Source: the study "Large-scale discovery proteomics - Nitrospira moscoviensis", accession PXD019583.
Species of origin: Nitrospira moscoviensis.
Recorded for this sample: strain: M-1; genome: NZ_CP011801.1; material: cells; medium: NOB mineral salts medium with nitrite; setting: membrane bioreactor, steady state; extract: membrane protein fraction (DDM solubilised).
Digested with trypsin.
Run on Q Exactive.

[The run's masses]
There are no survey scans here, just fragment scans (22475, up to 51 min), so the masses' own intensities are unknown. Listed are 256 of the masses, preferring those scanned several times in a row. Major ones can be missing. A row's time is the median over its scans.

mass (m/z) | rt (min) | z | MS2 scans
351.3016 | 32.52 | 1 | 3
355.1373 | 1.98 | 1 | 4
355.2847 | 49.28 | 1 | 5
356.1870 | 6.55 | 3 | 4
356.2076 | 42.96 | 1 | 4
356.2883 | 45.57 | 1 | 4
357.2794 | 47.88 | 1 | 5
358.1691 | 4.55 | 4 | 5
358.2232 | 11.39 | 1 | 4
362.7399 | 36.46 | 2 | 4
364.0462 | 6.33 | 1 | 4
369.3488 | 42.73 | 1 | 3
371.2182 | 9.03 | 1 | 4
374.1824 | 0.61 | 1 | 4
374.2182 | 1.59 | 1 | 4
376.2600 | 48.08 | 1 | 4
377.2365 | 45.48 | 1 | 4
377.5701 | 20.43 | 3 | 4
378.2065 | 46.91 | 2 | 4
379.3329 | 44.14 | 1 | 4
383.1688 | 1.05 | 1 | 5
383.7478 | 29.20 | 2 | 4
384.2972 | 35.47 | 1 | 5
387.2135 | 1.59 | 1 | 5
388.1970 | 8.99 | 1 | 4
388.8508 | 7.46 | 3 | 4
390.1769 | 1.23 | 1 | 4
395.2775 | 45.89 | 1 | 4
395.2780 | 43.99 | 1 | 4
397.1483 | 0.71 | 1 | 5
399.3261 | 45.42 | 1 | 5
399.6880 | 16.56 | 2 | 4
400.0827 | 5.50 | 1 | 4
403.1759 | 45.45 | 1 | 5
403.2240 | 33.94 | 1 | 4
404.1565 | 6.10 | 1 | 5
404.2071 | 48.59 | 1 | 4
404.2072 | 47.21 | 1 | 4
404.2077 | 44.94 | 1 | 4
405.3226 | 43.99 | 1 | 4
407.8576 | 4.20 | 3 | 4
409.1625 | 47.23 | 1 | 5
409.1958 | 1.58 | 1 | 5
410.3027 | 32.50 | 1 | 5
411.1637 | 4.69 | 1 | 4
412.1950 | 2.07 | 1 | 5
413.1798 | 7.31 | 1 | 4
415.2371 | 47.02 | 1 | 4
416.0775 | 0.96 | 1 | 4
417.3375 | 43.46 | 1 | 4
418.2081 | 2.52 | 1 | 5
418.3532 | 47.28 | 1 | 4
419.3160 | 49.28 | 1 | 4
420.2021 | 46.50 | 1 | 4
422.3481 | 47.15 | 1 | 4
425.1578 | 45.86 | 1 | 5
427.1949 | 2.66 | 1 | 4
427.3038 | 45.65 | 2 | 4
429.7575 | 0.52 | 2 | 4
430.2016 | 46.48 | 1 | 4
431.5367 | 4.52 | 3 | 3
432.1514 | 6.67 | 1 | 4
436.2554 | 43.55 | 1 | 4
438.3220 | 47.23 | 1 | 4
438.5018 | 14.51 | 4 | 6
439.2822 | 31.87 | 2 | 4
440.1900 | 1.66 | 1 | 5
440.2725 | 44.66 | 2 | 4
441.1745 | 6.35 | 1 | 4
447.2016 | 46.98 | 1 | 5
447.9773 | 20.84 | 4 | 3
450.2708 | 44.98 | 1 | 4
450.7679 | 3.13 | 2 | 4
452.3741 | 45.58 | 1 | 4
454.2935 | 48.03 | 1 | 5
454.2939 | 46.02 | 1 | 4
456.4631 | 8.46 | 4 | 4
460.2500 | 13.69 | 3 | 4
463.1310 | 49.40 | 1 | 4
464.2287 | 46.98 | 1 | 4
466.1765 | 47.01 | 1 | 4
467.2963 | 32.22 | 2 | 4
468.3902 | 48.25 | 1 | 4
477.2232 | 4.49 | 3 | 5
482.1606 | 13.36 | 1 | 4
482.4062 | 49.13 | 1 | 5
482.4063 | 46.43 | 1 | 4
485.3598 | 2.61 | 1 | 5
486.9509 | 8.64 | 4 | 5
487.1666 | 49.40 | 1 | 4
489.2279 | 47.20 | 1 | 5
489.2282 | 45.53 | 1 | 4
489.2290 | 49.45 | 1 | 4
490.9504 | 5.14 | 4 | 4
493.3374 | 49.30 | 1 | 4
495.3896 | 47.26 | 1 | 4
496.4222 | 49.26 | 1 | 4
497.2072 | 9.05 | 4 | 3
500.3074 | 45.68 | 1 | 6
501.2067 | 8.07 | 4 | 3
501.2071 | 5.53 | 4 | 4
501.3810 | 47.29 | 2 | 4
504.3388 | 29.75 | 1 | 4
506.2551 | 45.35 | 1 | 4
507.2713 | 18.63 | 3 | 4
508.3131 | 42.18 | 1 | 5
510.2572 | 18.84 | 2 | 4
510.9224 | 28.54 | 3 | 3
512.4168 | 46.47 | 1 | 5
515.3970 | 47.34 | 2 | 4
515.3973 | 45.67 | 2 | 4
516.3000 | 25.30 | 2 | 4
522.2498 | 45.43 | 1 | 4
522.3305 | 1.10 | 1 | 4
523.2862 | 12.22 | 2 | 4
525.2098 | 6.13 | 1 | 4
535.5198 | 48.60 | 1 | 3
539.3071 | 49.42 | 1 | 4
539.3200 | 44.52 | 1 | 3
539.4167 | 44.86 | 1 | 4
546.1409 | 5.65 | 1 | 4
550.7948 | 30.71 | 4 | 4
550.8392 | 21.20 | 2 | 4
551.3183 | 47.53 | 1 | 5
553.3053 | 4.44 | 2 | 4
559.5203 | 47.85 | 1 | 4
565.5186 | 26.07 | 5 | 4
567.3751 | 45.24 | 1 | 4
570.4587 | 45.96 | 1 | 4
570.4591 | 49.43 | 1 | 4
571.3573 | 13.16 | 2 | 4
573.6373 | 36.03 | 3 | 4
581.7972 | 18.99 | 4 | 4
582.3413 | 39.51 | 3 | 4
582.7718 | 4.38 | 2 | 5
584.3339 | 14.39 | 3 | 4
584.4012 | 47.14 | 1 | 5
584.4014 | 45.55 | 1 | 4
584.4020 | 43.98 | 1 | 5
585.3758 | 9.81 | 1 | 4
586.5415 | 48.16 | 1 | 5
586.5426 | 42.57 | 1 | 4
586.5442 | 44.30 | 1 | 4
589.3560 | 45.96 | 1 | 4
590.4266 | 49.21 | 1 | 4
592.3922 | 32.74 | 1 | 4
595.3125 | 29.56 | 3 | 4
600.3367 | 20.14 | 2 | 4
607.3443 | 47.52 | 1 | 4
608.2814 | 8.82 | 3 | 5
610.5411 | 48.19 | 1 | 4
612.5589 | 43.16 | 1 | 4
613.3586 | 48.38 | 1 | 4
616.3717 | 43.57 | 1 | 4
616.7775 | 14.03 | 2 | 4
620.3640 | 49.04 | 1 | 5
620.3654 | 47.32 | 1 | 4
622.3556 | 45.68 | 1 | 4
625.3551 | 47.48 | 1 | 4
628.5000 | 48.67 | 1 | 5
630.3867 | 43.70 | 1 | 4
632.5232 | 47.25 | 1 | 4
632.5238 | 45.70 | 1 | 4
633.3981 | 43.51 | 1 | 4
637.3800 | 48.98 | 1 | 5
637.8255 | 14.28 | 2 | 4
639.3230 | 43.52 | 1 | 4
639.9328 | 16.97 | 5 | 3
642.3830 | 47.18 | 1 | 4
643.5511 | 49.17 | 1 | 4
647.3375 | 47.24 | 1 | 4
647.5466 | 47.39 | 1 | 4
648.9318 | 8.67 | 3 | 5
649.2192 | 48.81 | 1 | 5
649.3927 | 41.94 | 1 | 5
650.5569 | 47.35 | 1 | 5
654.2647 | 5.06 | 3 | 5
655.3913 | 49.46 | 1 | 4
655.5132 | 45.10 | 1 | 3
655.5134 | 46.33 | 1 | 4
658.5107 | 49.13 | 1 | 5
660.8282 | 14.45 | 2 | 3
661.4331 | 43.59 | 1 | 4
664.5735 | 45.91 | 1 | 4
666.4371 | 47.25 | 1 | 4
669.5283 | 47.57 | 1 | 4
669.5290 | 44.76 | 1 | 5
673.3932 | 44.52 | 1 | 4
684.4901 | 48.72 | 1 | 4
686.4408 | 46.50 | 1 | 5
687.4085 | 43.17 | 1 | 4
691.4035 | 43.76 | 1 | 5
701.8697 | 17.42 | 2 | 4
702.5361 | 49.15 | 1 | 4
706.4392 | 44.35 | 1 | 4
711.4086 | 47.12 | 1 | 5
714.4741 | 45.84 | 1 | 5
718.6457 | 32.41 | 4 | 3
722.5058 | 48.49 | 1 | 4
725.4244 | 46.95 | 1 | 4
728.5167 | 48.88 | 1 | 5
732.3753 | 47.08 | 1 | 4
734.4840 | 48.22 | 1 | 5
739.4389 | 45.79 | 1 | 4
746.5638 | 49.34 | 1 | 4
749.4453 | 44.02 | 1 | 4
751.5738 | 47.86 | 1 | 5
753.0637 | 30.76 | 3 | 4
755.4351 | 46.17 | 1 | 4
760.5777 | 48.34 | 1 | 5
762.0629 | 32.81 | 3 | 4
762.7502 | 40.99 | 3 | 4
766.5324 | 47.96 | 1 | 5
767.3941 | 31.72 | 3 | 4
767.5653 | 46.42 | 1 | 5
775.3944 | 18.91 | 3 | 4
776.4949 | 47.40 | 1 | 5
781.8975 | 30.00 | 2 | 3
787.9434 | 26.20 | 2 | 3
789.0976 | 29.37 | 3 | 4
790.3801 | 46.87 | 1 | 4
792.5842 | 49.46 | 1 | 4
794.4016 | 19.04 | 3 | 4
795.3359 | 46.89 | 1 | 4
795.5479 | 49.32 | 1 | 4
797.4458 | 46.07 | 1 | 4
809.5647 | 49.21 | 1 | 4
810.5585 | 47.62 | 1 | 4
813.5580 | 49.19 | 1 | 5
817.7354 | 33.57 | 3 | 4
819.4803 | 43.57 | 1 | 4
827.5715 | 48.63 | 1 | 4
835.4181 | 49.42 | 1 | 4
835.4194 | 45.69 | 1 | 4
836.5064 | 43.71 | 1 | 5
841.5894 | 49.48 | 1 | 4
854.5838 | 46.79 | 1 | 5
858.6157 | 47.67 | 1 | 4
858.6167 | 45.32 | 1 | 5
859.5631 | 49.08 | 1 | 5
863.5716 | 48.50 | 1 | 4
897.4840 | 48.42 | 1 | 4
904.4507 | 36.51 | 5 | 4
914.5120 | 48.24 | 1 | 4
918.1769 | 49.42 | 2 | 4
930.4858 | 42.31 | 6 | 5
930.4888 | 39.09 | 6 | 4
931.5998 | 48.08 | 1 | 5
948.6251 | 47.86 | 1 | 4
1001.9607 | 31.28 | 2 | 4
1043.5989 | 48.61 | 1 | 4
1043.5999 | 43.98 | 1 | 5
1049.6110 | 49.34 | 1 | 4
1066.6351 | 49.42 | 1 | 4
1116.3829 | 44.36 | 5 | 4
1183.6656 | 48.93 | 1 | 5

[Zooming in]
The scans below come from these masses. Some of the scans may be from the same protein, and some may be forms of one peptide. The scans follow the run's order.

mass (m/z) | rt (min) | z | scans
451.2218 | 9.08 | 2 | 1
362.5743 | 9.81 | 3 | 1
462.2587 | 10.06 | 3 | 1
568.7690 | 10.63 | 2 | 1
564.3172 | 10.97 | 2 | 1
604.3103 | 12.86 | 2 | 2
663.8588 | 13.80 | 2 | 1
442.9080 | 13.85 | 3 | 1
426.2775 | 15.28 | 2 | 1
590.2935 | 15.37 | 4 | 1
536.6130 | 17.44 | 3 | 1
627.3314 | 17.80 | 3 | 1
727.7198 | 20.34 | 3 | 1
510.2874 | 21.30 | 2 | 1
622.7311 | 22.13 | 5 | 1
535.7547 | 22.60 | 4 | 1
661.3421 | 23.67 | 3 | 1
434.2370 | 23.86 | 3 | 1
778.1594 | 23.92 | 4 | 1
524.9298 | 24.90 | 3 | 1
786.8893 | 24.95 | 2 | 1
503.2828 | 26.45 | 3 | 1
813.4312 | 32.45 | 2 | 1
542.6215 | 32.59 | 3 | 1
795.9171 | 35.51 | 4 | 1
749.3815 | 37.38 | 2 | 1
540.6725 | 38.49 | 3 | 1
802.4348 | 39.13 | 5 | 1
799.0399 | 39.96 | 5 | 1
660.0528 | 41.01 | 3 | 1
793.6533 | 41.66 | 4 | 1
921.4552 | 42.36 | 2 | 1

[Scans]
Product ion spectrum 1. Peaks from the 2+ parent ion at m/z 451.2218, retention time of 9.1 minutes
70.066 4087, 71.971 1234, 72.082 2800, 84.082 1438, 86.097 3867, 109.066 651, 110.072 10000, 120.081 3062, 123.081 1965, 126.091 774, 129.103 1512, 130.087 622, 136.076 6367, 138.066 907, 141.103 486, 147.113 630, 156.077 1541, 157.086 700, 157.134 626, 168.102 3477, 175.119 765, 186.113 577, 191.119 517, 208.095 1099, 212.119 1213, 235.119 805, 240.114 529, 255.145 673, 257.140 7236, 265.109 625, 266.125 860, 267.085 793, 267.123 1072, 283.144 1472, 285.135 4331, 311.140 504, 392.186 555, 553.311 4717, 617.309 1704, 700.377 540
Matched peaks: {"y1 +R": 175.119, "y5": 617.309, "b2 +HF": 285.135, "y2-NH3": 255.145, "y5-CH4SO": 553.311, "y6-CH4SO": 700.377, "b2-H2O": 267.123, "a2": 257.140, "immonium P": 70.066, "immonium H": 110.072, "immonium F": 120.081}
Best hit: HFPM[+15.9949]TPR (0.90)

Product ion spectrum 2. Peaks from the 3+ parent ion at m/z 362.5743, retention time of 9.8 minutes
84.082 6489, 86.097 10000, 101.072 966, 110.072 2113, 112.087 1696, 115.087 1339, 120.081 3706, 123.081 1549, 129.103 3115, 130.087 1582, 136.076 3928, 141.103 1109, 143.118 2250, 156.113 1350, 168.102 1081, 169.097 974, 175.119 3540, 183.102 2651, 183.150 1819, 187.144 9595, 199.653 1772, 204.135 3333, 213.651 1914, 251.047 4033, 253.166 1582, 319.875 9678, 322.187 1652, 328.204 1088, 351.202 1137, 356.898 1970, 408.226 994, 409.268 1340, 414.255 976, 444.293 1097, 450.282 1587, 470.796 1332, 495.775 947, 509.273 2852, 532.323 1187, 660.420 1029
Matched peaks: {"y3 +FRK": 450.282, "y5 +PI": 660.420, "b3++ +LRR": 213.651, "y1-H2O": 129.103, "y1-NH3": 130.087, "b2-NH3": 253.166, "b3-NH3": 409.268, "precursor-NH3+++": 356.898, "immonium K-NH3": 84.082, "immonium L/I": 86.097, "immonium R-NH3": 112.087, "immonium F": 120.081}
Best hit: LRRPIFRK (0.90)

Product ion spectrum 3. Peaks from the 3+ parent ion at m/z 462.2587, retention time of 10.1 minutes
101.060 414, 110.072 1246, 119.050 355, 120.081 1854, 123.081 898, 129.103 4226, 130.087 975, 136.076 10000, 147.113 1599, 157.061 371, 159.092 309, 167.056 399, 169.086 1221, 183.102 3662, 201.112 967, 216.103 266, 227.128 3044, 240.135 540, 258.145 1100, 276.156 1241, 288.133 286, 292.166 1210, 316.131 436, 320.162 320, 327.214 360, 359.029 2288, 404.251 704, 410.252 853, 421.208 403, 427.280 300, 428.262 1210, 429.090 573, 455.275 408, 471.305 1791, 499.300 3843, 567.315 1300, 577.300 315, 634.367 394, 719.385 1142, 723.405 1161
Matched peaks: {"y1 +K": 147.113, "y2 +E": 276.156, "y3 +K": 404.251, "y4 +Y": 567.315, "y6 +GV": 723.405, "b3 +RVA": 327.214, "b4 +T": 428.262, "b5 +A": 499.300, "b7 +YG": 719.385, "y1-H2O": 129.103, "y1-NH3": 130.087, "y2-H2O": 258.145, "b4-H2O": 410.252, "a5": 471.305, "YK internal": 292.166, "YGV internal": 320.162, "YKE internal": 421.208, "immonium Y": 136.076}
Best hit: RVATAYGVYKEK (0.99)

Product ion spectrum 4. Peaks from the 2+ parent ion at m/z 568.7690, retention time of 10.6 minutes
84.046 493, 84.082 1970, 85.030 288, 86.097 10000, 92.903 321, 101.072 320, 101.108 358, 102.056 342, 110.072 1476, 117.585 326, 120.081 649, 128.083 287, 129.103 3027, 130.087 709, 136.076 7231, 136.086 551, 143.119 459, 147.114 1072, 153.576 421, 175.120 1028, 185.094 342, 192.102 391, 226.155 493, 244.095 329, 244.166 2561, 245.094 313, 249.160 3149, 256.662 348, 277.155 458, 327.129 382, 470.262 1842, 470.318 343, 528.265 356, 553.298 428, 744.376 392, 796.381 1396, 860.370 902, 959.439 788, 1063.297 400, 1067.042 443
Matched peaks: {"y1 +K": 147.114, "y2 +P": 244.166, "y4 +PE": 470.262, "b2 +IY": 277.155, "y1-H2O": 129.103, "y1-NH3": 130.087, "y2-H2O": 226.155, "y5-CH4SO": 553.298, "y7-CH4SO": 796.381, "a2": 249.160, "DQ internal": 244.095, "M[+15.9949]P internal": 245.094, "immonium E-H2O": 84.046, "immonium K-NH3": 84.082, "immonium L/I": 86.097, "immonium Q": 101.072, "immonium K": 101.108, "immonium E": 102.056, "immonium Y": 136.076}
Best hit: IYDQM[+15.9949]PEPK (0.98)

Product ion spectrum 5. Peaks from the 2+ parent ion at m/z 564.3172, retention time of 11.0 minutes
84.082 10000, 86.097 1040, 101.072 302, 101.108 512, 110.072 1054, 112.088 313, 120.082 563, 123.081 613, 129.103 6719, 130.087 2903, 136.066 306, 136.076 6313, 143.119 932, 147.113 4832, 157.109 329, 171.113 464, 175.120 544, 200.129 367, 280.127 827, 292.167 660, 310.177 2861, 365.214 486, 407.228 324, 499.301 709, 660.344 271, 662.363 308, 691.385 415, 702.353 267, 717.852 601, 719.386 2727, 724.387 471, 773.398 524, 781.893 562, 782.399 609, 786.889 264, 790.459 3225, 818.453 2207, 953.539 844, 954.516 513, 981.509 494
Against scan 3, the neutral mass is about 257.13 Da lighter. The peaks in common include that scan's b5, b7 and y1. Shifted by that mass: that scan's y4 to 310.177 (y2 here).
Matched peaks: {"y1 +K": 147.113, "y2 +Y": 310.177, "b5": 499.301, "b6 +Y": 662.363, "b7 +G": 719.386, "b8 +V": 818.453, "b9 +Y": 981.509, "y1-H2O": 129.103, "y1-NH3": 130.087, "y2-H2O": 292.167, "b7-NH3": 702.353, "a7": 691.385, "a8": 790.459, "VA-CO internal": 143.119, "VA internal": 171.113, "immonium K-NH3": 84.082, "immonium K": 101.108, "immonium R-NH3": 112.088, "immonium Y": 136.076}
Best hit: RVATAYGVYK (0.99)

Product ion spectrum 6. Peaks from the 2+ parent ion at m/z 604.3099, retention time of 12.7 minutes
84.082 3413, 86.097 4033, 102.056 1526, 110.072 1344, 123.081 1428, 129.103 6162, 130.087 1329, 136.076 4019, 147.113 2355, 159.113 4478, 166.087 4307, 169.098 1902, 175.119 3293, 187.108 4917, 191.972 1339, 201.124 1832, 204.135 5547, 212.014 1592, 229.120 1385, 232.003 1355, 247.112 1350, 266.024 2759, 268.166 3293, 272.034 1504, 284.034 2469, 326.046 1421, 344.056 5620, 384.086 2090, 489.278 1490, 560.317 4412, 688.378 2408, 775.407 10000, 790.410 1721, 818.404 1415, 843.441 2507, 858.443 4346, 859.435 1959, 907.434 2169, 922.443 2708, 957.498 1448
Matched peaks: {"y1 +R": 175.119, "y4 +NSL": 489.278, "y5 +A": 560.317, "y6 +Q": 688.378, "y7 +S": 775.407, "y8 +M[+15.9949]": 922.443, "b2 +VS": 187.108, "y8-CH4SO": 858.443, "b2-H2O": 169.098, "b3-H2O": 268.166, "a2": 159.113, "immonium L/I": 86.097}
Best hit: VSVM[+15.9949]SQANSLR (0.99)

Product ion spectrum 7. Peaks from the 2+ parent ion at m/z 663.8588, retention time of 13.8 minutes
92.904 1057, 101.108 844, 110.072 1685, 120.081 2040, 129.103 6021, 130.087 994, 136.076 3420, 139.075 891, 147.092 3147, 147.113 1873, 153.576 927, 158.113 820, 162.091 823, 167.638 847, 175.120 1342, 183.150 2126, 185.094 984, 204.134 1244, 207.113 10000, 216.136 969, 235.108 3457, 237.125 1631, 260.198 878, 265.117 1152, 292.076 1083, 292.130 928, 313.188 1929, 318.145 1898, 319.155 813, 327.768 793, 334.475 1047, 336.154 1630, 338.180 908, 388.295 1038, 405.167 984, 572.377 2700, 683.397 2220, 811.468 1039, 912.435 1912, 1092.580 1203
Matched peaks: {"y1 +K": 147.113, "y2 +L": 260.198, "y3 +K": 388.295, "y5 +PS": 572.377, "b2 +SF": 235.108, "b3 +T": 336.154, "y1-H2O": 129.103, "y1-NH3": 130.087, "y7-NH3": 811.468, "b3-H2O": 318.145, "a2": 207.113, "PS internal": 185.094, "SK internal": 216.136, "TY-CO internal": 237.125, "TY internal": 265.117, "YQ internal": 292.130, "PSK internal": 313.188, "immonium K": 101.108, "immonium F": 120.081, "immonium Y": 136.076}
Best hit: SFTYQQPSKLK (0.99)

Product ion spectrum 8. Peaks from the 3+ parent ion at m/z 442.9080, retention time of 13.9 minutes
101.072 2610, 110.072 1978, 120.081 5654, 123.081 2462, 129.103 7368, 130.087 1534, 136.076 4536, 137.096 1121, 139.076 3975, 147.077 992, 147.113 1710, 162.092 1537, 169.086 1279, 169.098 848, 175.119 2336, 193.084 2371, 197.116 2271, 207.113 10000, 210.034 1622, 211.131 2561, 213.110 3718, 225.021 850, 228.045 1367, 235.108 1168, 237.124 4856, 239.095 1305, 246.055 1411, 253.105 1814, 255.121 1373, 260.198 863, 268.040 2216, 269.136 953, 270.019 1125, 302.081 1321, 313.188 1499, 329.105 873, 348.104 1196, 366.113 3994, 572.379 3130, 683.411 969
Same neutral mass as scan 7, at another charge and at about the same time. Shared peaks include that scan's b2, y1, y2 and y5.
Matched peaks: {"y1 +K": 147.113, "y2 +L": 260.198, "y5 +PSK": 572.379, "b2 +SF": 235.108, "y1-H2O": 129.103, "y1-NH3": 130.087, "y6-NH3": 683.411, "a2": 207.113, "PSK internal": 313.188, "immonium Q": 101.072, "immonium F": 120.081, "immonium Y": 136.076}
Best hit: SFTYQQPSKLK (0.90)

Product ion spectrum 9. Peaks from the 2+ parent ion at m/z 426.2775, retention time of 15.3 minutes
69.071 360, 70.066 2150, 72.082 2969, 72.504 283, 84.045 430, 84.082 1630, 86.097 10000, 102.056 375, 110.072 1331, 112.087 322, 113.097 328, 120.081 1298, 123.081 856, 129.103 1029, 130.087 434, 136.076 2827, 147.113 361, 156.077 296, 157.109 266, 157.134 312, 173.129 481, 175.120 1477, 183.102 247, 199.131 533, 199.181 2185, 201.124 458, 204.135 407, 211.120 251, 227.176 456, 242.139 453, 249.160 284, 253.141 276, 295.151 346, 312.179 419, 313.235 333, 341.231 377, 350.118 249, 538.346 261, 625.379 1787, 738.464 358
Matched peaks: {"y1 +R": 175.120, "y2 +H": 312.179, "y4 +LI": 538.346, "y5 +S": 625.379, "y6 +L": 738.464, "b2 +IL": 227.176, "y1-H2O": 157.109, "y2-NH3": 295.151, "a2": 199.181, "LS-CO internal": 173.129, "LS internal": 201.124, "immonium L/I": 86.097, "immonium H": 110.072, "immonium R-NH3": 112.087}
Best hit: ILSLIHR (0.99)

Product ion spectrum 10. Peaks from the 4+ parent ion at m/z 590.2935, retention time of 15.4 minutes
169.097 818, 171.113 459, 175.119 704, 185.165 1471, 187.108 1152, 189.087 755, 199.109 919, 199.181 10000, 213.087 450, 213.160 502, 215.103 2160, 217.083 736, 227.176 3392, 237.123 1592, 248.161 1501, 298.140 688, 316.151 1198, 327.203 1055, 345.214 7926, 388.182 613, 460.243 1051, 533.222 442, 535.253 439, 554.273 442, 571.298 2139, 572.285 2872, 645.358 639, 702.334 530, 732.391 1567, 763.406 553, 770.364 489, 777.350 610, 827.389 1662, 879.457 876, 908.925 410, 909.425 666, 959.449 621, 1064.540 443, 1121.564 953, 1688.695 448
Matched peaks: {"y2 +TK": 248.161, "y3 +P": 345.214, "y4 +D": 460.243, "y6 +GK": 645.358, "y7 +S": 732.391, "y8 +F": 879.457, "y11 +GGA": 1064.540, "y12 +G": 1121.564, "y16++": 770.364, "y18++ +GG": 827.389, "y19++ +Y": 908.925, "y20++ +T": 959.449, "b2 +II": 227.176, "y3-H2O": 327.203, "a2": 199.181, "PT-CO internal": 171.113, "IV-CO internal": 185.165, "VD-CO internal": 187.108, "DT-CO internal": 189.087, "PT internal": 199.109, "DP internal": 213.087, "IV internal": 213.160, "VD internal": 215.103, "DT internal": 217.083, "VDT-H2O internal": 298.140, "VDT internal": 316.151, "SGKD internal": 388.182, "y19++ iso1": 909.425}
Best hit: IIVDTYGGHGSHGGGAFSGKDPTK (0.99)

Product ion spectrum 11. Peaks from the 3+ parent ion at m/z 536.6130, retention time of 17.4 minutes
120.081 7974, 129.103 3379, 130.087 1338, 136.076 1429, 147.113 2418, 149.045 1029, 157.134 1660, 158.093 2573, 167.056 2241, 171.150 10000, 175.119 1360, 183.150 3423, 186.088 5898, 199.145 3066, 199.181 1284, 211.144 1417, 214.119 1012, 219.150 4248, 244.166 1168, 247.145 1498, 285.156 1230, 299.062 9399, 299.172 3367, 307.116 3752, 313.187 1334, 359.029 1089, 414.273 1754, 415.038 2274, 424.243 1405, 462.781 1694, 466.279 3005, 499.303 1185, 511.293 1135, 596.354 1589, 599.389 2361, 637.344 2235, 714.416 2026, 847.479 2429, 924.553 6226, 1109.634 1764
Matched peaks: {"y1 +K": 147.113, "y8": 847.479, "y8++": 424.243, "b2 +FV": 247.145, "y1-H2O": 129.103, "y1-NH3": 130.087, "y7-H2O": 714.416, "a2": 219.150, "VGG internal": 214.119, "immonium F": 120.081}
Best hit: FVVGGPM[+15.9949]GDTGLTGRK (0.60)
Looks chimeric with: VVNAIGQPIDGKGPIK/3 at m/z 535.98, with b2 199.145, b3 313.187, y4 414.273, y6 599.389, y9 924.553, y11 1109.634

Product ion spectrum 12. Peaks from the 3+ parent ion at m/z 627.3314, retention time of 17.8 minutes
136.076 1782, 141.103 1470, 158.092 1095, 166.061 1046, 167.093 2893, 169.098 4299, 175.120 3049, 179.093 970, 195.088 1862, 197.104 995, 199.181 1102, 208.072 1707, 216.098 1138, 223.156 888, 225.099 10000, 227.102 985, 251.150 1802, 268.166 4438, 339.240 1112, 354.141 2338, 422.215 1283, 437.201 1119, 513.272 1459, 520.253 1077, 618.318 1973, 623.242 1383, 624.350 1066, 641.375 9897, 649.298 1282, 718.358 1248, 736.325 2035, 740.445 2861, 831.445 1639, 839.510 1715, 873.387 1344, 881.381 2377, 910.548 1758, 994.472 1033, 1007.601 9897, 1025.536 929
Matched peaks: {"y1 +R": 175.120, "y6": 641.375, "y7 +V": 740.445, "y8 +V": 839.510, "y9 +A": 910.548, "y10 +P": 1007.601, "b2 +SH": 225.099, "b3 +E": 354.141, "b6 +GPD": 623.242, "b7 +L": 736.325, "b8 +H": 873.387, "b8++": 437.201, "y1-NH3": 158.092, "y6-NH3": 624.350, "a2": 197.104, "PA-CO internal": 141.103, "PA internal": 169.098, "LH-CO internal": 223.156, "LH internal": 251.150, "PAV internal": 268.166}
Best hit: SHEGPDLHPAVVPLAQGR (0.99)

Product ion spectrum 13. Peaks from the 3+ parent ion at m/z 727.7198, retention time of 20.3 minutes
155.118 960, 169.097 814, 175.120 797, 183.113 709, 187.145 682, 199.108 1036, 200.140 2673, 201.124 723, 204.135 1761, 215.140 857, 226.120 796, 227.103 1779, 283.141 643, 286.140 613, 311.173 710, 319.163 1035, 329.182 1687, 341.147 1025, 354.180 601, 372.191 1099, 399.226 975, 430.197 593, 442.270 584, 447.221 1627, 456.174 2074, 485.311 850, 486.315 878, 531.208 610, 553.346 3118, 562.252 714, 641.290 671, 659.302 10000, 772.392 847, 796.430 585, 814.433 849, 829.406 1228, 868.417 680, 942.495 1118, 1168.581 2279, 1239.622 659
Matched peaks: {"y2 +GK": 204.135, "y3 +D": 319.163, "y4 +Q": 447.221, "y5 +D": 562.252, "y6 +P": 659.302, "y7 +I": 772.392, "y8 +G": 829.406, "y9 +L": 942.495, "y11 +PE": 1168.581, "y12 +A": 1239.622, "b2 +AK": 200.140, "b3 +E": 329.182, "b4 +L": 442.270, "b8": 814.433, "y4-NH3": 430.197, "y6-H2O": 641.290, "b2-NH3": 183.113, "b3-H2O": 311.173, "b8-H2O": 796.430, "AP internal": 169.097, "LT-CO internal": 187.145, "PE-CO internal": 199.108, "TV internal": 201.124, "LT internal": 215.140, "PE internal": 227.103, "PDQ internal": 341.147, "GDKA internal": 372.191, "PDQD internal": 456.174}
Best hit: AKELTVGDKAPELGIPDQDGK (0.99)

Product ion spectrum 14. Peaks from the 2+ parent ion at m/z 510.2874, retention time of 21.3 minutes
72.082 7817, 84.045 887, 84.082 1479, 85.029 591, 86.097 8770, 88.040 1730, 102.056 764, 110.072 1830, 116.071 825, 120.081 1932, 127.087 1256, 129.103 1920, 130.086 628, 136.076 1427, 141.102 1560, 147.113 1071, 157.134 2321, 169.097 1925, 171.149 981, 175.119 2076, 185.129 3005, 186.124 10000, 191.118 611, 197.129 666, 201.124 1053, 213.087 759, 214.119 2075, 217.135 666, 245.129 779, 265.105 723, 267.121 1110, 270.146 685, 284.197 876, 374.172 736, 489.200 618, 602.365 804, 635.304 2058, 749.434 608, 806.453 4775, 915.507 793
Matched peaks: {"y1 +R": 175.119, "y5": 602.365, "y6 +F": 749.434, "y7 +G": 806.453, "b2 +NV": 214.119, "a2": 186.124, "immonium V": 72.082, "immonium L/I": 86.097, "immonium F": 120.081}
Best hit: NVGFTNVLR (0.99)

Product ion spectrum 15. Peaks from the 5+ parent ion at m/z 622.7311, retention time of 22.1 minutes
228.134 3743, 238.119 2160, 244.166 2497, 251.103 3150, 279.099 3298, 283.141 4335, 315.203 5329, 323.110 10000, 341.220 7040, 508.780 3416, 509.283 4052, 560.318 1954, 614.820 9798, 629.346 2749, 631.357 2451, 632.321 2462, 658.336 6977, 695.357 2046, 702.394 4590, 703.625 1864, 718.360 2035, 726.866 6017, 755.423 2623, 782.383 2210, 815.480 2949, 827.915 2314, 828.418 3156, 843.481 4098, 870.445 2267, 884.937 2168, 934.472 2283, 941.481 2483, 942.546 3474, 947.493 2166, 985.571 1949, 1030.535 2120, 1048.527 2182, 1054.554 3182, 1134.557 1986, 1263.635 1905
Matched peaks: {"y5": 702.394, "y8++ +VTN": 508.780, "y10++ +PD": 614.820, "y11++ +S": 658.336, "y12++ +H": 726.866, "y15++ +STQ": 884.937, "y16++ +V": 934.472, "b9": 1030.535, "y13-NH3++": 782.383, "b3-H2O": 283.141, "PFRID internal": 629.346, "y8++ iso1": 509.283}
Best hit: N[+0.9840]GKPFRIDTIVVSTQHSPDVTNREIER (0.80); else NGKPFRIDTIVVSTQHSPDVTNREIER isolated at M+1 (0.10)

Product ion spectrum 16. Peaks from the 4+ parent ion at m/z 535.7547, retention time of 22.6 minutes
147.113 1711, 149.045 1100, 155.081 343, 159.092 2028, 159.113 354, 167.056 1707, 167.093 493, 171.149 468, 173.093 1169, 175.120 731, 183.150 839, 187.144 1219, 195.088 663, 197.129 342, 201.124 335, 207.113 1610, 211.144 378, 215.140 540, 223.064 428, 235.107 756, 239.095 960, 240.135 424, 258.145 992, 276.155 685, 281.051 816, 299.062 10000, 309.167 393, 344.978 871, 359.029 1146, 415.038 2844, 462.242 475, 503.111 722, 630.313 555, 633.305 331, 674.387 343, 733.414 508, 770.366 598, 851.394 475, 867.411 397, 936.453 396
Matched peaks: {"y1 +K": 147.113, "y2 +E": 276.155, "y3 +W": 462.242, "y7": 936.453, "y12++": 770.366, "y14++ +GH": 867.411, "b2 +TA": 173.093, "y2-H2O": 258.145, "b2-H2O": 155.081, "immonium W": 159.092}
Best hit: TAAYGHFGRNEPEFTWEK (0.90)

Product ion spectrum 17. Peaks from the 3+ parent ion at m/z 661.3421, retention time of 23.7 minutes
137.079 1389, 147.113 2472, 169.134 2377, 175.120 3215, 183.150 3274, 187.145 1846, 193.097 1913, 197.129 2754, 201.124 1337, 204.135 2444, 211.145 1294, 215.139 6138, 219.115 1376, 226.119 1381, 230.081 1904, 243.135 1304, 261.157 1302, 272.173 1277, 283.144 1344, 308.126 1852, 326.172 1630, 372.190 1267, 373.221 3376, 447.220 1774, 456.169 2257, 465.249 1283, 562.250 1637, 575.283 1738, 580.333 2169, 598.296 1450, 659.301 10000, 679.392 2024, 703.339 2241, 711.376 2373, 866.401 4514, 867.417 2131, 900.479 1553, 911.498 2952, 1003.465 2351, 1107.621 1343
Relative to scan 13, this peptide measures about 199.13 Da lighter. Shared peaks include scan 13's y2, y4, y5 and y6. Moved by the same mass: that scan's b4 to 243.135 (b2 here).
Matched peaks: {"y1 +K": 147.113, "y2 +G": 204.135, "y4 +QD": 447.220, "y5 +D": 562.250, "y6 +P": 659.301, "b2 +EL": 243.135, "b3-H2O": 326.172, "a2": 215.139, "GDKA internal": 372.190}
Best hit: ELTVGDKAPELGIPDQDGK (0.90)
Looks chimeric with: SGYM[+15.9949]VDYFHYQSDTPR/3 at m/z 661.29, with y1 175.120, y2 272.173, b3 308.126, y3 373.221, y5 575.283, y6 703.339, y7 866.401, y8 1003.465

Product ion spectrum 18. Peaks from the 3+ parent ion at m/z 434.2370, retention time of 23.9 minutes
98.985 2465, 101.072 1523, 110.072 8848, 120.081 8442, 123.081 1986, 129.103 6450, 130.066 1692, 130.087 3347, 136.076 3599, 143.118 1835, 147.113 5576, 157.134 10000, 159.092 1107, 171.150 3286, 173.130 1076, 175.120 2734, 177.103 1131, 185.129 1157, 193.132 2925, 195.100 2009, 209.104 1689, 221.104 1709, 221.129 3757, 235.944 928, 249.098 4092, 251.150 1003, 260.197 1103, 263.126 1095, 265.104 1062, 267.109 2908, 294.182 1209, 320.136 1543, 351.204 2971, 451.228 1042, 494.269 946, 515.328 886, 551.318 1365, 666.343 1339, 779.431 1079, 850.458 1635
Matched peaks: {"y1 +K": 147.113, "y2 +F": 294.182, "y3 +G": 351.204, "y5 +SL": 551.318, "y6 +D": 666.343, "y7 +L": 779.431, "y8 +A": 850.458, "y9++ +H": 494.269, "b2 +AI": 185.129, "b4 +EH": 451.228, "y1-H2O": 129.103, "y1-NH3": 130.087, "a2": 157.134, "HA internal": 209.104, "EH-H2O internal": 249.098, "EH internal": 267.109, "immonium H": 110.072, "immonium F": 120.081}
Best hit: AIEHALDSLGFK (0.99)

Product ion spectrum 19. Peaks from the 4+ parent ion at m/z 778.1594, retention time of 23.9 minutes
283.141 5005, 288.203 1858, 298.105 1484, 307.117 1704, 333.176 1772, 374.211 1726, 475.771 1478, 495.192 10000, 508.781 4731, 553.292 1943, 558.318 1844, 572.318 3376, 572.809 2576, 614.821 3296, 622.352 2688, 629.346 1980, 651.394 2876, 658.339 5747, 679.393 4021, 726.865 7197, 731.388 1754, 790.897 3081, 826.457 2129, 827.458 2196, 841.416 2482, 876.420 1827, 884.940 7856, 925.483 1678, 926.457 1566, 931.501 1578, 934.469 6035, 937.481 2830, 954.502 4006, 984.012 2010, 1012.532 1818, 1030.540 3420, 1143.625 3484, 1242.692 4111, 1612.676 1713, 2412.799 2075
Matched peaks: {"y8++": 508.781, "y10++ +PD": 614.821, "y11++ +S": 658.339, "y12++ +H": 726.865, "y13++ +Q": 790.897, "y14++ +T": 841.416, "y15++ +S": 884.940, "y16++ +V": 934.469, "y17++ +V": 984.012, "b9": 1030.540, "b10 +I": 1143.625, "b10++": 572.318, "b11 +V": 1242.692, "y15-NH3++": 876.420, "b3-H2O": 283.141, "b9-H2O": 1012.532, "PFRID internal": 629.346}
Best hit: N[+0.9840]GKPFRIDTIVVSTQHSPDVTNREIER (0.85)

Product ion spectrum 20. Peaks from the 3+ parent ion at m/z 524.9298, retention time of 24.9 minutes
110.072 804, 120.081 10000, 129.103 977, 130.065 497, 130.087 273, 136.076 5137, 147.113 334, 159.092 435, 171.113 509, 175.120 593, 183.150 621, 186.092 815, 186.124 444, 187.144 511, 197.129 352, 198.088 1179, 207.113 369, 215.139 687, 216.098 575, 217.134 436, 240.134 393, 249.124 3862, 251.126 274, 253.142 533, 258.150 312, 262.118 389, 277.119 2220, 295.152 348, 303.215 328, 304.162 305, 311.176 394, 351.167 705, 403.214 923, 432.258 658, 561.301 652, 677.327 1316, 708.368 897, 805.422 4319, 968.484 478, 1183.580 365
Matched peaks: {"y1 +K": 147.113, "y2 +R": 303.215, "y3 +E": 432.258, "y4 +E": 561.301, "y5 +F": 708.368, "y6 +P": 805.422, "y6++": 403.214, "y7 +Y": 968.484, "y10 +GSA": 1183.580, "b2 +FE": 277.119, "y1-H2O": 129.103, "y1-NH3": 130.087, "a2": 249.124, "IG internal": 171.113, "GSA-H2O internal": 198.088, "GSA internal": 216.098, "immonium F": 120.081, "immonium Y": 136.076}
Best hit: FEIGSAYPFEERK (0.99)

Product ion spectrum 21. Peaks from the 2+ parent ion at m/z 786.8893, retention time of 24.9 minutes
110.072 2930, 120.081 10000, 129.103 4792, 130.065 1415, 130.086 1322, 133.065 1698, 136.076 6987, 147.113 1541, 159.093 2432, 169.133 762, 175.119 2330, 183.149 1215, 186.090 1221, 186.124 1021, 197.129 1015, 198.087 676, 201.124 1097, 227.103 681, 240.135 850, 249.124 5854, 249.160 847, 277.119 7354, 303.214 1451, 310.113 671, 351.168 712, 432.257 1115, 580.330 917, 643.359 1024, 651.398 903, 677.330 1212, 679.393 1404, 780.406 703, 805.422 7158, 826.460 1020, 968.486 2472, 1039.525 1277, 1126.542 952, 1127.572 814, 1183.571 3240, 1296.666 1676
Same neutral mass as scan 20, at another charge and at about the same time. Recurring here: that scan's b2, y1, y2, y3, y6, y7 and y10.
Matched peaks: {"y1 +K": 147.113, "y2 +R": 303.214, "y3 +E": 432.257, "y6 +PFE": 805.422, "y7 +Y": 968.486, "y8 +A": 1039.525, "y9 +S": 1126.542, "y10 +G": 1183.571, "y11 +I": 1296.666, "b2 +FE": 277.119, "y1-H2O": 129.103, "y1-NH3": 130.086, "a2": 249.124, "immonium F": 120.081, "immonium Y": 136.076}
Best hit: FEIGSAYPFEERK (0.99)

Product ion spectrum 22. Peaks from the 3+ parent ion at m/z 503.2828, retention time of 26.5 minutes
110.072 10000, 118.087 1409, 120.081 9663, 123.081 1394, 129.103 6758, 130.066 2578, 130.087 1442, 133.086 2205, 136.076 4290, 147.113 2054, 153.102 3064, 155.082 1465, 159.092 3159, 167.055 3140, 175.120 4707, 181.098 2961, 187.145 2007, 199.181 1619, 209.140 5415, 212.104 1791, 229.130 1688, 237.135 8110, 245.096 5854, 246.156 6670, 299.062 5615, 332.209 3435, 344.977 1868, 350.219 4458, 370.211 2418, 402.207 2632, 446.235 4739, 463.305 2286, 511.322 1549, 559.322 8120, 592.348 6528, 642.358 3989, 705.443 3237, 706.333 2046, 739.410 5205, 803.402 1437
Matched peaks: {"y1 +R": 175.120, "y2 +A": 246.156, "y4 +AE": 446.235, "y5 +I": 559.322, "y7 +PM[+15.9949]": 803.402, "y7++": 402.207, "b2 +HV": 237.135, "b3 +I": 350.219, "b4 +L": 463.305, "b5 +E": 592.348, "b6 +L": 705.443, "y2-NH3": 229.130, "y6-CH4SO": 642.358, "y7-CH4SO": 739.410, "y7-CH4SO++": 370.211, "b3-H2O": 332.209, "a2": 209.140, "PM[+15.9949] internal": 245.096, "immonium H": 110.072}
Best hit: HVILELPM[+15.9949]IAEAR (0.99)

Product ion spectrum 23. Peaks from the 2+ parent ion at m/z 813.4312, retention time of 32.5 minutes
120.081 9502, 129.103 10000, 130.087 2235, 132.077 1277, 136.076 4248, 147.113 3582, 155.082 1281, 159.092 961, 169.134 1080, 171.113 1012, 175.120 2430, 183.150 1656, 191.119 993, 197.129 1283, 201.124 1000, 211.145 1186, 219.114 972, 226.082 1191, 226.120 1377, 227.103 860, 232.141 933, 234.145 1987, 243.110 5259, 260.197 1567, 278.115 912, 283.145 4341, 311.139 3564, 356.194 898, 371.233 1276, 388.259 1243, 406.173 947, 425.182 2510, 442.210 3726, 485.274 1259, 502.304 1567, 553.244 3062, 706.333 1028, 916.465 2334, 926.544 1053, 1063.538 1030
Matched peaks: {"y1 +K": 147.113, "y6": 706.333, "y8 +PL": 916.465, "y9 +F": 1063.538, "y1-H2O": 129.103, "y1-NH3": 130.087, "immonium F": 120.081}
Best hit: KFSLSFPLLSDEDK (0.90)

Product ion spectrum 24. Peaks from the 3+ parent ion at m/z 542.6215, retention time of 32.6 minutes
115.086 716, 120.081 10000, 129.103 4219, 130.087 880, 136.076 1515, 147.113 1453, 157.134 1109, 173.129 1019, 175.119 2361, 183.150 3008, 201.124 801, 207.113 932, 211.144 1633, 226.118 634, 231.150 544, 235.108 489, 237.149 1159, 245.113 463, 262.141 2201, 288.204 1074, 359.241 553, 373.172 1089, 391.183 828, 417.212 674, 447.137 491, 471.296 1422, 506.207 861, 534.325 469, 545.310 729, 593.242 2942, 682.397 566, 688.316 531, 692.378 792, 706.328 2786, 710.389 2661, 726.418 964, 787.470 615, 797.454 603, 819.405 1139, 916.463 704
Same neutral mass as scan 23, at another charge and at about the same time. Recurring here: that scan's y1, y6 and y8.
Matched peaks: {"y1 +K": 147.113, "y2 +D": 262.141, "y3 +E": 391.183, "y4 +D": 506.207, "y5 +S": 593.242, "y6 +L": 706.328, "y7 +L": 819.405, "y8 +P": 916.463, "b6": 710.389, "y1-H2O": 129.103, "y1-NH3": 130.087, "y2-NH3": 245.113, "y3-H2O": 373.172, "y6-H2O": 688.316, "b5-H2O": 545.310, "b6-H2O": 692.378, "a6": 682.397, "SL-CO internal": 173.129, "PL-CO internal": 183.150, "SL internal": 201.124, "FS-CO internal": 207.113, "PL internal": 211.144, "FS internal": 235.108, "SDED internal": 447.137, "FPLL internal": 471.296, "immonium F": 120.081}
Best hit: KFSLSFPLLSDEDK (0.99)

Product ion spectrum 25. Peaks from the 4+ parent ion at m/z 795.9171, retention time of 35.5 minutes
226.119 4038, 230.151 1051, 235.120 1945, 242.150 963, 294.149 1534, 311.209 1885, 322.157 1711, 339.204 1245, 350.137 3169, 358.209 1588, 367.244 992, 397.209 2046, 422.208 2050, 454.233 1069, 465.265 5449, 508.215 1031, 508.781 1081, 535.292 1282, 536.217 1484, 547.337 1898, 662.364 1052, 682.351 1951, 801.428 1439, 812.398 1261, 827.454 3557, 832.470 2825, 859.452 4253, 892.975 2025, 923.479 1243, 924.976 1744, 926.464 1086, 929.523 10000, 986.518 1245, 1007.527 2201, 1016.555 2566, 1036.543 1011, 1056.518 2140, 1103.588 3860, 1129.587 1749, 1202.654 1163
Matched peaks: {"y4": 547.337, "y5 +D": 662.364, "y7 +GL": 832.470, "y8 +P": 929.523, "y8++": 465.265, "y9 +S": 1016.555, "y9++": 508.781, "y10 +S": 1103.588, "y11 +V": 1202.654, "y18++": 1007.527, "y20++ +PF": 1129.587, "b3 +ALG": 242.150, "b4 +P": 339.204, "b10": 923.479, "a4": 311.209, "GPA internal": 226.119, "PH internal": 235.120, "PALD internal": 397.209}
Best hit: ALGPALDVADPFPHAYTLEVSSPGLDRPFK (0.90)

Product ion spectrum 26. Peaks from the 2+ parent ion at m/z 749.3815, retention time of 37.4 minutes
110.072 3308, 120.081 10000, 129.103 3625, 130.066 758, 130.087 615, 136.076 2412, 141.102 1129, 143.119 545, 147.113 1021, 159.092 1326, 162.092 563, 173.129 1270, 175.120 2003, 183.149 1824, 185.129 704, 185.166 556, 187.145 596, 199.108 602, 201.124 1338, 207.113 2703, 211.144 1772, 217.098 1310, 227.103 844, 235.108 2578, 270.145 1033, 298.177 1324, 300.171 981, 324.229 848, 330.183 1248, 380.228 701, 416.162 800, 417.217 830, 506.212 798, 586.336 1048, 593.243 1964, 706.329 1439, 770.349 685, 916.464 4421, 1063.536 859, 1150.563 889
Compared with scan 24, this peptide measures about 128.09 Da lighter. The peaks in common include that scan's y1, y4, y5, y6 and y8.
Matched peaks: {"y1 +K": 147.113, "y4 +DED": 506.212, "y5 +S": 593.243, "y6 +L": 706.329, "y8 +PL": 916.464, "y9 +F": 1063.536, "y10 +S": 1150.563, "b2 +FS": 235.108, "y1-H2O": 129.103, "y1-NH3": 130.087, "b2-H2O": 217.098, "b3-H2O": 330.183, "b4-H2O": 417.217, "a2": 207.113, "SL-CO internal": 173.129, "PL-CO internal": 183.149, "SL internal": 201.124, "PL internal": 211.144, "PLL internal": 324.229, "immonium F": 120.081}
Best hit: FSLSFPLLSDEDK (0.99)

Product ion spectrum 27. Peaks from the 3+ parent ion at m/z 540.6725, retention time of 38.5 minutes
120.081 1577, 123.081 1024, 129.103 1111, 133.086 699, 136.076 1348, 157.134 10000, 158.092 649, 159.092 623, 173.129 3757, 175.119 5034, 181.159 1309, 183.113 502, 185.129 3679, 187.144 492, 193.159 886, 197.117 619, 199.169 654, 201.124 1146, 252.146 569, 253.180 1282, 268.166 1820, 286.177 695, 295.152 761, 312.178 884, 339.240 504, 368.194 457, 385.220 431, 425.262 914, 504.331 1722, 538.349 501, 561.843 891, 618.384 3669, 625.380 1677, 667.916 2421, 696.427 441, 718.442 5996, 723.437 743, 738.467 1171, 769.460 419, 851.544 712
Relative to scan 9, this peptide measures about 768.46 Da heavier. Recurring here: that scan's y1, y2, y4, y5 and y6.
Matched peaks: {"y1 +R": 175.119, "y2 +H": 312.178, "y3 +I": 425.262, "y4 +L": 538.349, "y5 +S": 625.380, "y6 +L": 738.467, "y7 +I": 851.544, "y8++ +R": 504.331, "y9++ +D": 561.843, "y10++ +L": 618.384, "y11++ +V": 667.916, "y12++ +T": 718.442, "b2 +AL": 185.129, "b3 +T": 286.177, "b7": 769.460, "y1-NH3": 158.092, "y2-NH3": 295.152, "b3-H2O": 268.166, "a2": 157.134, "TV-CO internal": 173.129, "TV-H2O internal": 183.113, "TV internal": 201.124, "LDR internal": 385.220}
Best hit: ALTVLDRILSLIHR (0.99)

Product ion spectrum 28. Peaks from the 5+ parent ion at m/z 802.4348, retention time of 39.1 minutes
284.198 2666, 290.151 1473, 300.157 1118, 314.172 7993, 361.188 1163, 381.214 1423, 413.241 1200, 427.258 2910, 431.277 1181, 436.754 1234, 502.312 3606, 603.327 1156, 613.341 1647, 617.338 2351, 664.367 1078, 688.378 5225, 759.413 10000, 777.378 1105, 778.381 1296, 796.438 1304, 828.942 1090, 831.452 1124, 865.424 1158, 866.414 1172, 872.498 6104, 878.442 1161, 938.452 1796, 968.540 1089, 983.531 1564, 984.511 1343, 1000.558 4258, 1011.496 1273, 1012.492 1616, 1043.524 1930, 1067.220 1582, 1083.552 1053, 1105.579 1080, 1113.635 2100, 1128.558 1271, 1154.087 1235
Matched peaks: {"y3 +QRK": 431.277, "y4 +A": 502.312, "y5 +D": 617.338, "y6 +A": 688.378, "y7 +A": 759.413, "y8 +L": 872.498, "y8++": 436.754, "y9 +Q": 1000.558, "y10 +L": 1113.635, "b3 +ALE": 314.172, "b4 +L": 427.258, "y9-NH3": 983.531, "GLL internal": 284.198}
Best hit: ALELVGLLAGSSPKPADEIESM[+15.9949]KDLEALLQLAADAQRK isolated at M+1 (0.90)

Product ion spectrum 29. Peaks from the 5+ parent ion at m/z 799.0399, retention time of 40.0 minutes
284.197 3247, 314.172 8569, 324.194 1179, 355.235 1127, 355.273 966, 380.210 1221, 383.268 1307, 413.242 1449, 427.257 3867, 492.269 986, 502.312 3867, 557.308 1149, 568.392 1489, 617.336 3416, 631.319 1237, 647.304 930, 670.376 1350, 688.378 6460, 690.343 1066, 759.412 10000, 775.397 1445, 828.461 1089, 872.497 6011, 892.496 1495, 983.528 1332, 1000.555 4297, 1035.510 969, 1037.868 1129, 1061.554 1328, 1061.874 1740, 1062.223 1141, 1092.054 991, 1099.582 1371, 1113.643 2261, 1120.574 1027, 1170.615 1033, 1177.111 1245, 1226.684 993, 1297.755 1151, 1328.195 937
Matched peaks: {"y4": 502.312, "y5 +D": 617.336, "y6 +A": 688.378, "y7 +A": 759.412, "y7++": 380.210, "y8 +L": 872.497, "y9 +Q": 1000.555, "y10 +L": 1113.643, "y12 +AL": 1297.755, "y24++": 1328.195, "y29+++": 1037.868, "y30+++ +A": 1061.554, "b3 +ALE": 314.172, "b4 +L": 427.257, "y9-NH3": 983.528, "y9-NH3++": 492.269, "GLL internal": 284.197, "LLQ internal": 355.235, "LVGL internal": 383.268}
Best hit: ALELVGLLAGSSPKPADEIESMKDLEALLQLAADAQRK (0.90)

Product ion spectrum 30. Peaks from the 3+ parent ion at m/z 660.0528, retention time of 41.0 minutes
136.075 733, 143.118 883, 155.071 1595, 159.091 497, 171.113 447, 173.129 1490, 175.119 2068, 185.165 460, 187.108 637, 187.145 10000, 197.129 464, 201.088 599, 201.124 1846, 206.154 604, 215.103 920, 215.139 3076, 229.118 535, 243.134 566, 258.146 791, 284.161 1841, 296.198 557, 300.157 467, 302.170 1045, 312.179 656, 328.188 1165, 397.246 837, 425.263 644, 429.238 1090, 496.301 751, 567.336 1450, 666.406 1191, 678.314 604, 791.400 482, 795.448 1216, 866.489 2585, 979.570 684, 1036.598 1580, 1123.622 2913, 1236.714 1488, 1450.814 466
Matched peaks: {"y1 +R": 175.119, "y2 +H": 312.179, "y3 +L": 425.263, "y4 +A": 496.301, "y5 +A": 567.336, "y6 +V": 666.406, "y7 +E": 795.448, "y8 +A": 866.489, "y9 +L": 979.570, "y10 +G": 1036.598, "y11 +S": 1123.622, "y12 +L": 1236.714, "y14 +DV": 1450.814, "b2 +TL": 215.139, "b3 +S": 302.170, "b2-H2O": 197.129, "b3-H2O": 284.161, "b4-H2O": 397.246, "a2": 187.145, "GL-CO internal": 143.118, "GL internal": 171.113, "LS-CO internal": 173.129, "DV-CO internal": 187.108, "AE internal": 201.088, "LS internal": 201.124, "DV internal": 215.103, "ID internal": 229.118, "LSG internal": 258.146, "AEV internal": 300.157, "IDV internal": 328.188, "SLID internal": 429.238}
Best hit: TLSLIDVLSGLAEVAALHR (0.99)

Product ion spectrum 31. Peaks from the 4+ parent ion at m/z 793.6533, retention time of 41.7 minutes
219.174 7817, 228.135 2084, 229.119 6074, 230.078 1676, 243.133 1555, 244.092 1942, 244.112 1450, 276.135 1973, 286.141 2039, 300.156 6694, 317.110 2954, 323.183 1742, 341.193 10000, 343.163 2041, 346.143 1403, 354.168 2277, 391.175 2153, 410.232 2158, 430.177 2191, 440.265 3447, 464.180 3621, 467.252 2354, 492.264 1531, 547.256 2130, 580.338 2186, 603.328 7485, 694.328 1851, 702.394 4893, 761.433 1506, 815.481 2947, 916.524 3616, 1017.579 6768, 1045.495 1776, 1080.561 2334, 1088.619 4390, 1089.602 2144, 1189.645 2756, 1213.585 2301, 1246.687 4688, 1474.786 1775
Matched peaks: {"y3 +HGK": 341.193, "y4 +V": 440.265, "y5 +Y": 603.328, "y6 +V": 702.394, "y7 +L": 815.481, "y8 +T": 916.524, "y9 +T": 1017.579, "y10 +A": 1088.619, "y11 +T": 1189.645, "y12 +G": 1246.687, "y14 +DL": 1474.786, "y14+++": 492.264, "b3 +GFA": 276.135, "b6 +GDV": 547.256, "b7 +F": 694.328, "y3-H2O": 323.183, "b5-H2O": 430.177, "DL internal": 229.119, "ND internal": 230.078, "AGD internal": 244.092, "DLG internal": 286.141, "DLA internal": 300.156, "SND internal": 317.110, "NDL internal": 343.163, "FGW internal": 391.175, "FSND internal": 464.180}
Best hit: GFAGDVFGWFSNDLAIDLGTATTLVYVHGK (0.90)

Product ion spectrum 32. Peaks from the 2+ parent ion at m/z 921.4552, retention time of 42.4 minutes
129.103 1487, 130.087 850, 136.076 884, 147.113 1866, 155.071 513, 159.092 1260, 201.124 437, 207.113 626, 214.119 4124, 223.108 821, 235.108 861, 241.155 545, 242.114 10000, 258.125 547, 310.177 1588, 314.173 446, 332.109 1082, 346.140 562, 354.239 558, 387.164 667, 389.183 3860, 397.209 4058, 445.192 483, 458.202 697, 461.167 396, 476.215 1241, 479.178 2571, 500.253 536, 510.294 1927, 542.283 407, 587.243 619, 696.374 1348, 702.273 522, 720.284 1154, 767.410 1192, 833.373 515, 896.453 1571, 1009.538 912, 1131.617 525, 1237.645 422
Matched peaks: no assignments
Best hit: unknown

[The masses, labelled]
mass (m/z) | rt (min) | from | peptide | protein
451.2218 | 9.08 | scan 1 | HFPM[+15.9949]TPR | metK
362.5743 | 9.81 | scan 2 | LRRPIFRK | metK
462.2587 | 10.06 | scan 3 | RVATAYGVYKEK | bcp
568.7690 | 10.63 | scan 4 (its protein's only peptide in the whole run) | IYDQM[+15.9949]PEPK | nuoB (rests on one peptide)
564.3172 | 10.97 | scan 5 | RVATAYGVYK | bcp
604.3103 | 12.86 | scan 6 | VSVM[+15.9949]SQANSLR | mreB
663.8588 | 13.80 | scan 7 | SFTYQQPSKLK | rpmH
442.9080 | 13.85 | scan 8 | SFTYQQPSKLK | rpmH
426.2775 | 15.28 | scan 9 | ILSLIHR | Uncharacterized protein (A0A0K2GK18)
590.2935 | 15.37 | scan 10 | IIVDTYGGHGSHGGGAFSGKDPTK | metK
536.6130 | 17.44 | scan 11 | FVVGGPM[+15.9949]GDTGLTGRK (uncertain) | metK, if the peptide is right
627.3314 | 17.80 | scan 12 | SHEGPDLHPAVVPLAQGR | Uncharacterized protein (A0A0K2GK18)
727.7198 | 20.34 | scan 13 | AKELTVGDKAPELGIPDQDGK | bcp
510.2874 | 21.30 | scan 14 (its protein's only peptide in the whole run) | NVGFTNVLR | plsY (rests on one peptide)
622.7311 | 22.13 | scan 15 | N[+0.9840]GKPFRIDTIVVSTQHSPDVTNREIER (uncertain) | metK
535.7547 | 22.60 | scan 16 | TAAYGHFGRNEPEFTWEK | metK
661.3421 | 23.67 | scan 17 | ELTVGDKAPELGIPDQDGK | bcp
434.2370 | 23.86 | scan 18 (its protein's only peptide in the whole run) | AIEHALDSLGFK | purS (rests on one peptide)
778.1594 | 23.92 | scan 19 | N[+0.9840]GKPFRIDTIVVSTQHSPDVTNREIER | metK
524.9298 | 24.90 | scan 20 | FEIGSAYPFEERK | mreB
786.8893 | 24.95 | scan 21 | FEIGSAYPFEERK | mreB
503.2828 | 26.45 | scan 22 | HVILELPM[+15.9949]IAEAR | yhbC
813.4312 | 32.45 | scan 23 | KFSLSFPLLSDEDK | bcp
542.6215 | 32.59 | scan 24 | KFSLSFPLLSDEDK | bcp
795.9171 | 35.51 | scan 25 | ALGPALDVADPFPHAYTLEVSSPGLDRPFK | yhbC
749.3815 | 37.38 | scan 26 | FSLSFPLLSDEDK | bcp
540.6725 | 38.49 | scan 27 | ALTVLDRILSLIHR | Uncharacterized protein (A0A0K2GK18)
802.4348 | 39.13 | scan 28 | ALELVGLLAGSSPKPADEIESM[+15.9949]KDLEALLQLAADAQRK isolated at M+1 | Uncharacterized protein (A0A0K2GK18)
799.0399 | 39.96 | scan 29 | ALELVGLLAGSSPKPADEIESMKDLEALLQLAADAQRK | Uncharacterized protein (A0A0K2GK18)
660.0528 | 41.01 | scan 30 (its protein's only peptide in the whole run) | TLSLIDVLSGLAEVAALHR | mutS (rests on one peptide)
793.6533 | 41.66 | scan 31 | GFAGDVFGWFSNDLAIDLGTATTLVYVHGK | mreB
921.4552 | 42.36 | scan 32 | unknown | -

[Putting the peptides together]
- Scans 1, 2, 10, 15, 16 and 19: 5 peptides of S-adenosylmethionine synthase (metK, A0A0K2G880). These scans cover residues 171-197, 244-267, 330-336 and 344-369 of its 382 residues. Scan 11 may belong here too.
- Scans 3, 5, 13, 17, 23, 24 and 26: 6 peptides of thioredoxin-dependent peroxiredoxin (bcp, A0A0K2GAH9). These scans cover residues 2-22 and 85-110 of its 155 residues.
- Scans 6, 20, 21 and 31: 3 peptides of Cell shape-determining protein MreB (mreB, A0A0K2G8L5). These scans cover residues 2-31, 217-229 and 339-349 of its 349 residues.
- Scans 9, 12, 27, 28 and 29: 4 peptides of Uncharacterized protein (NITMOv2_4574, A0A0K2GK18). These scans cover residues 62-99, 110-123 and 147-164 of its 245 residues.
- Scans 22 and 25: 2 peptides of Ribosome maturation factor RimP (yhbC, A0A0K2GJ05). These scans cover residues 65-94 and 146-158 of its 163 residues.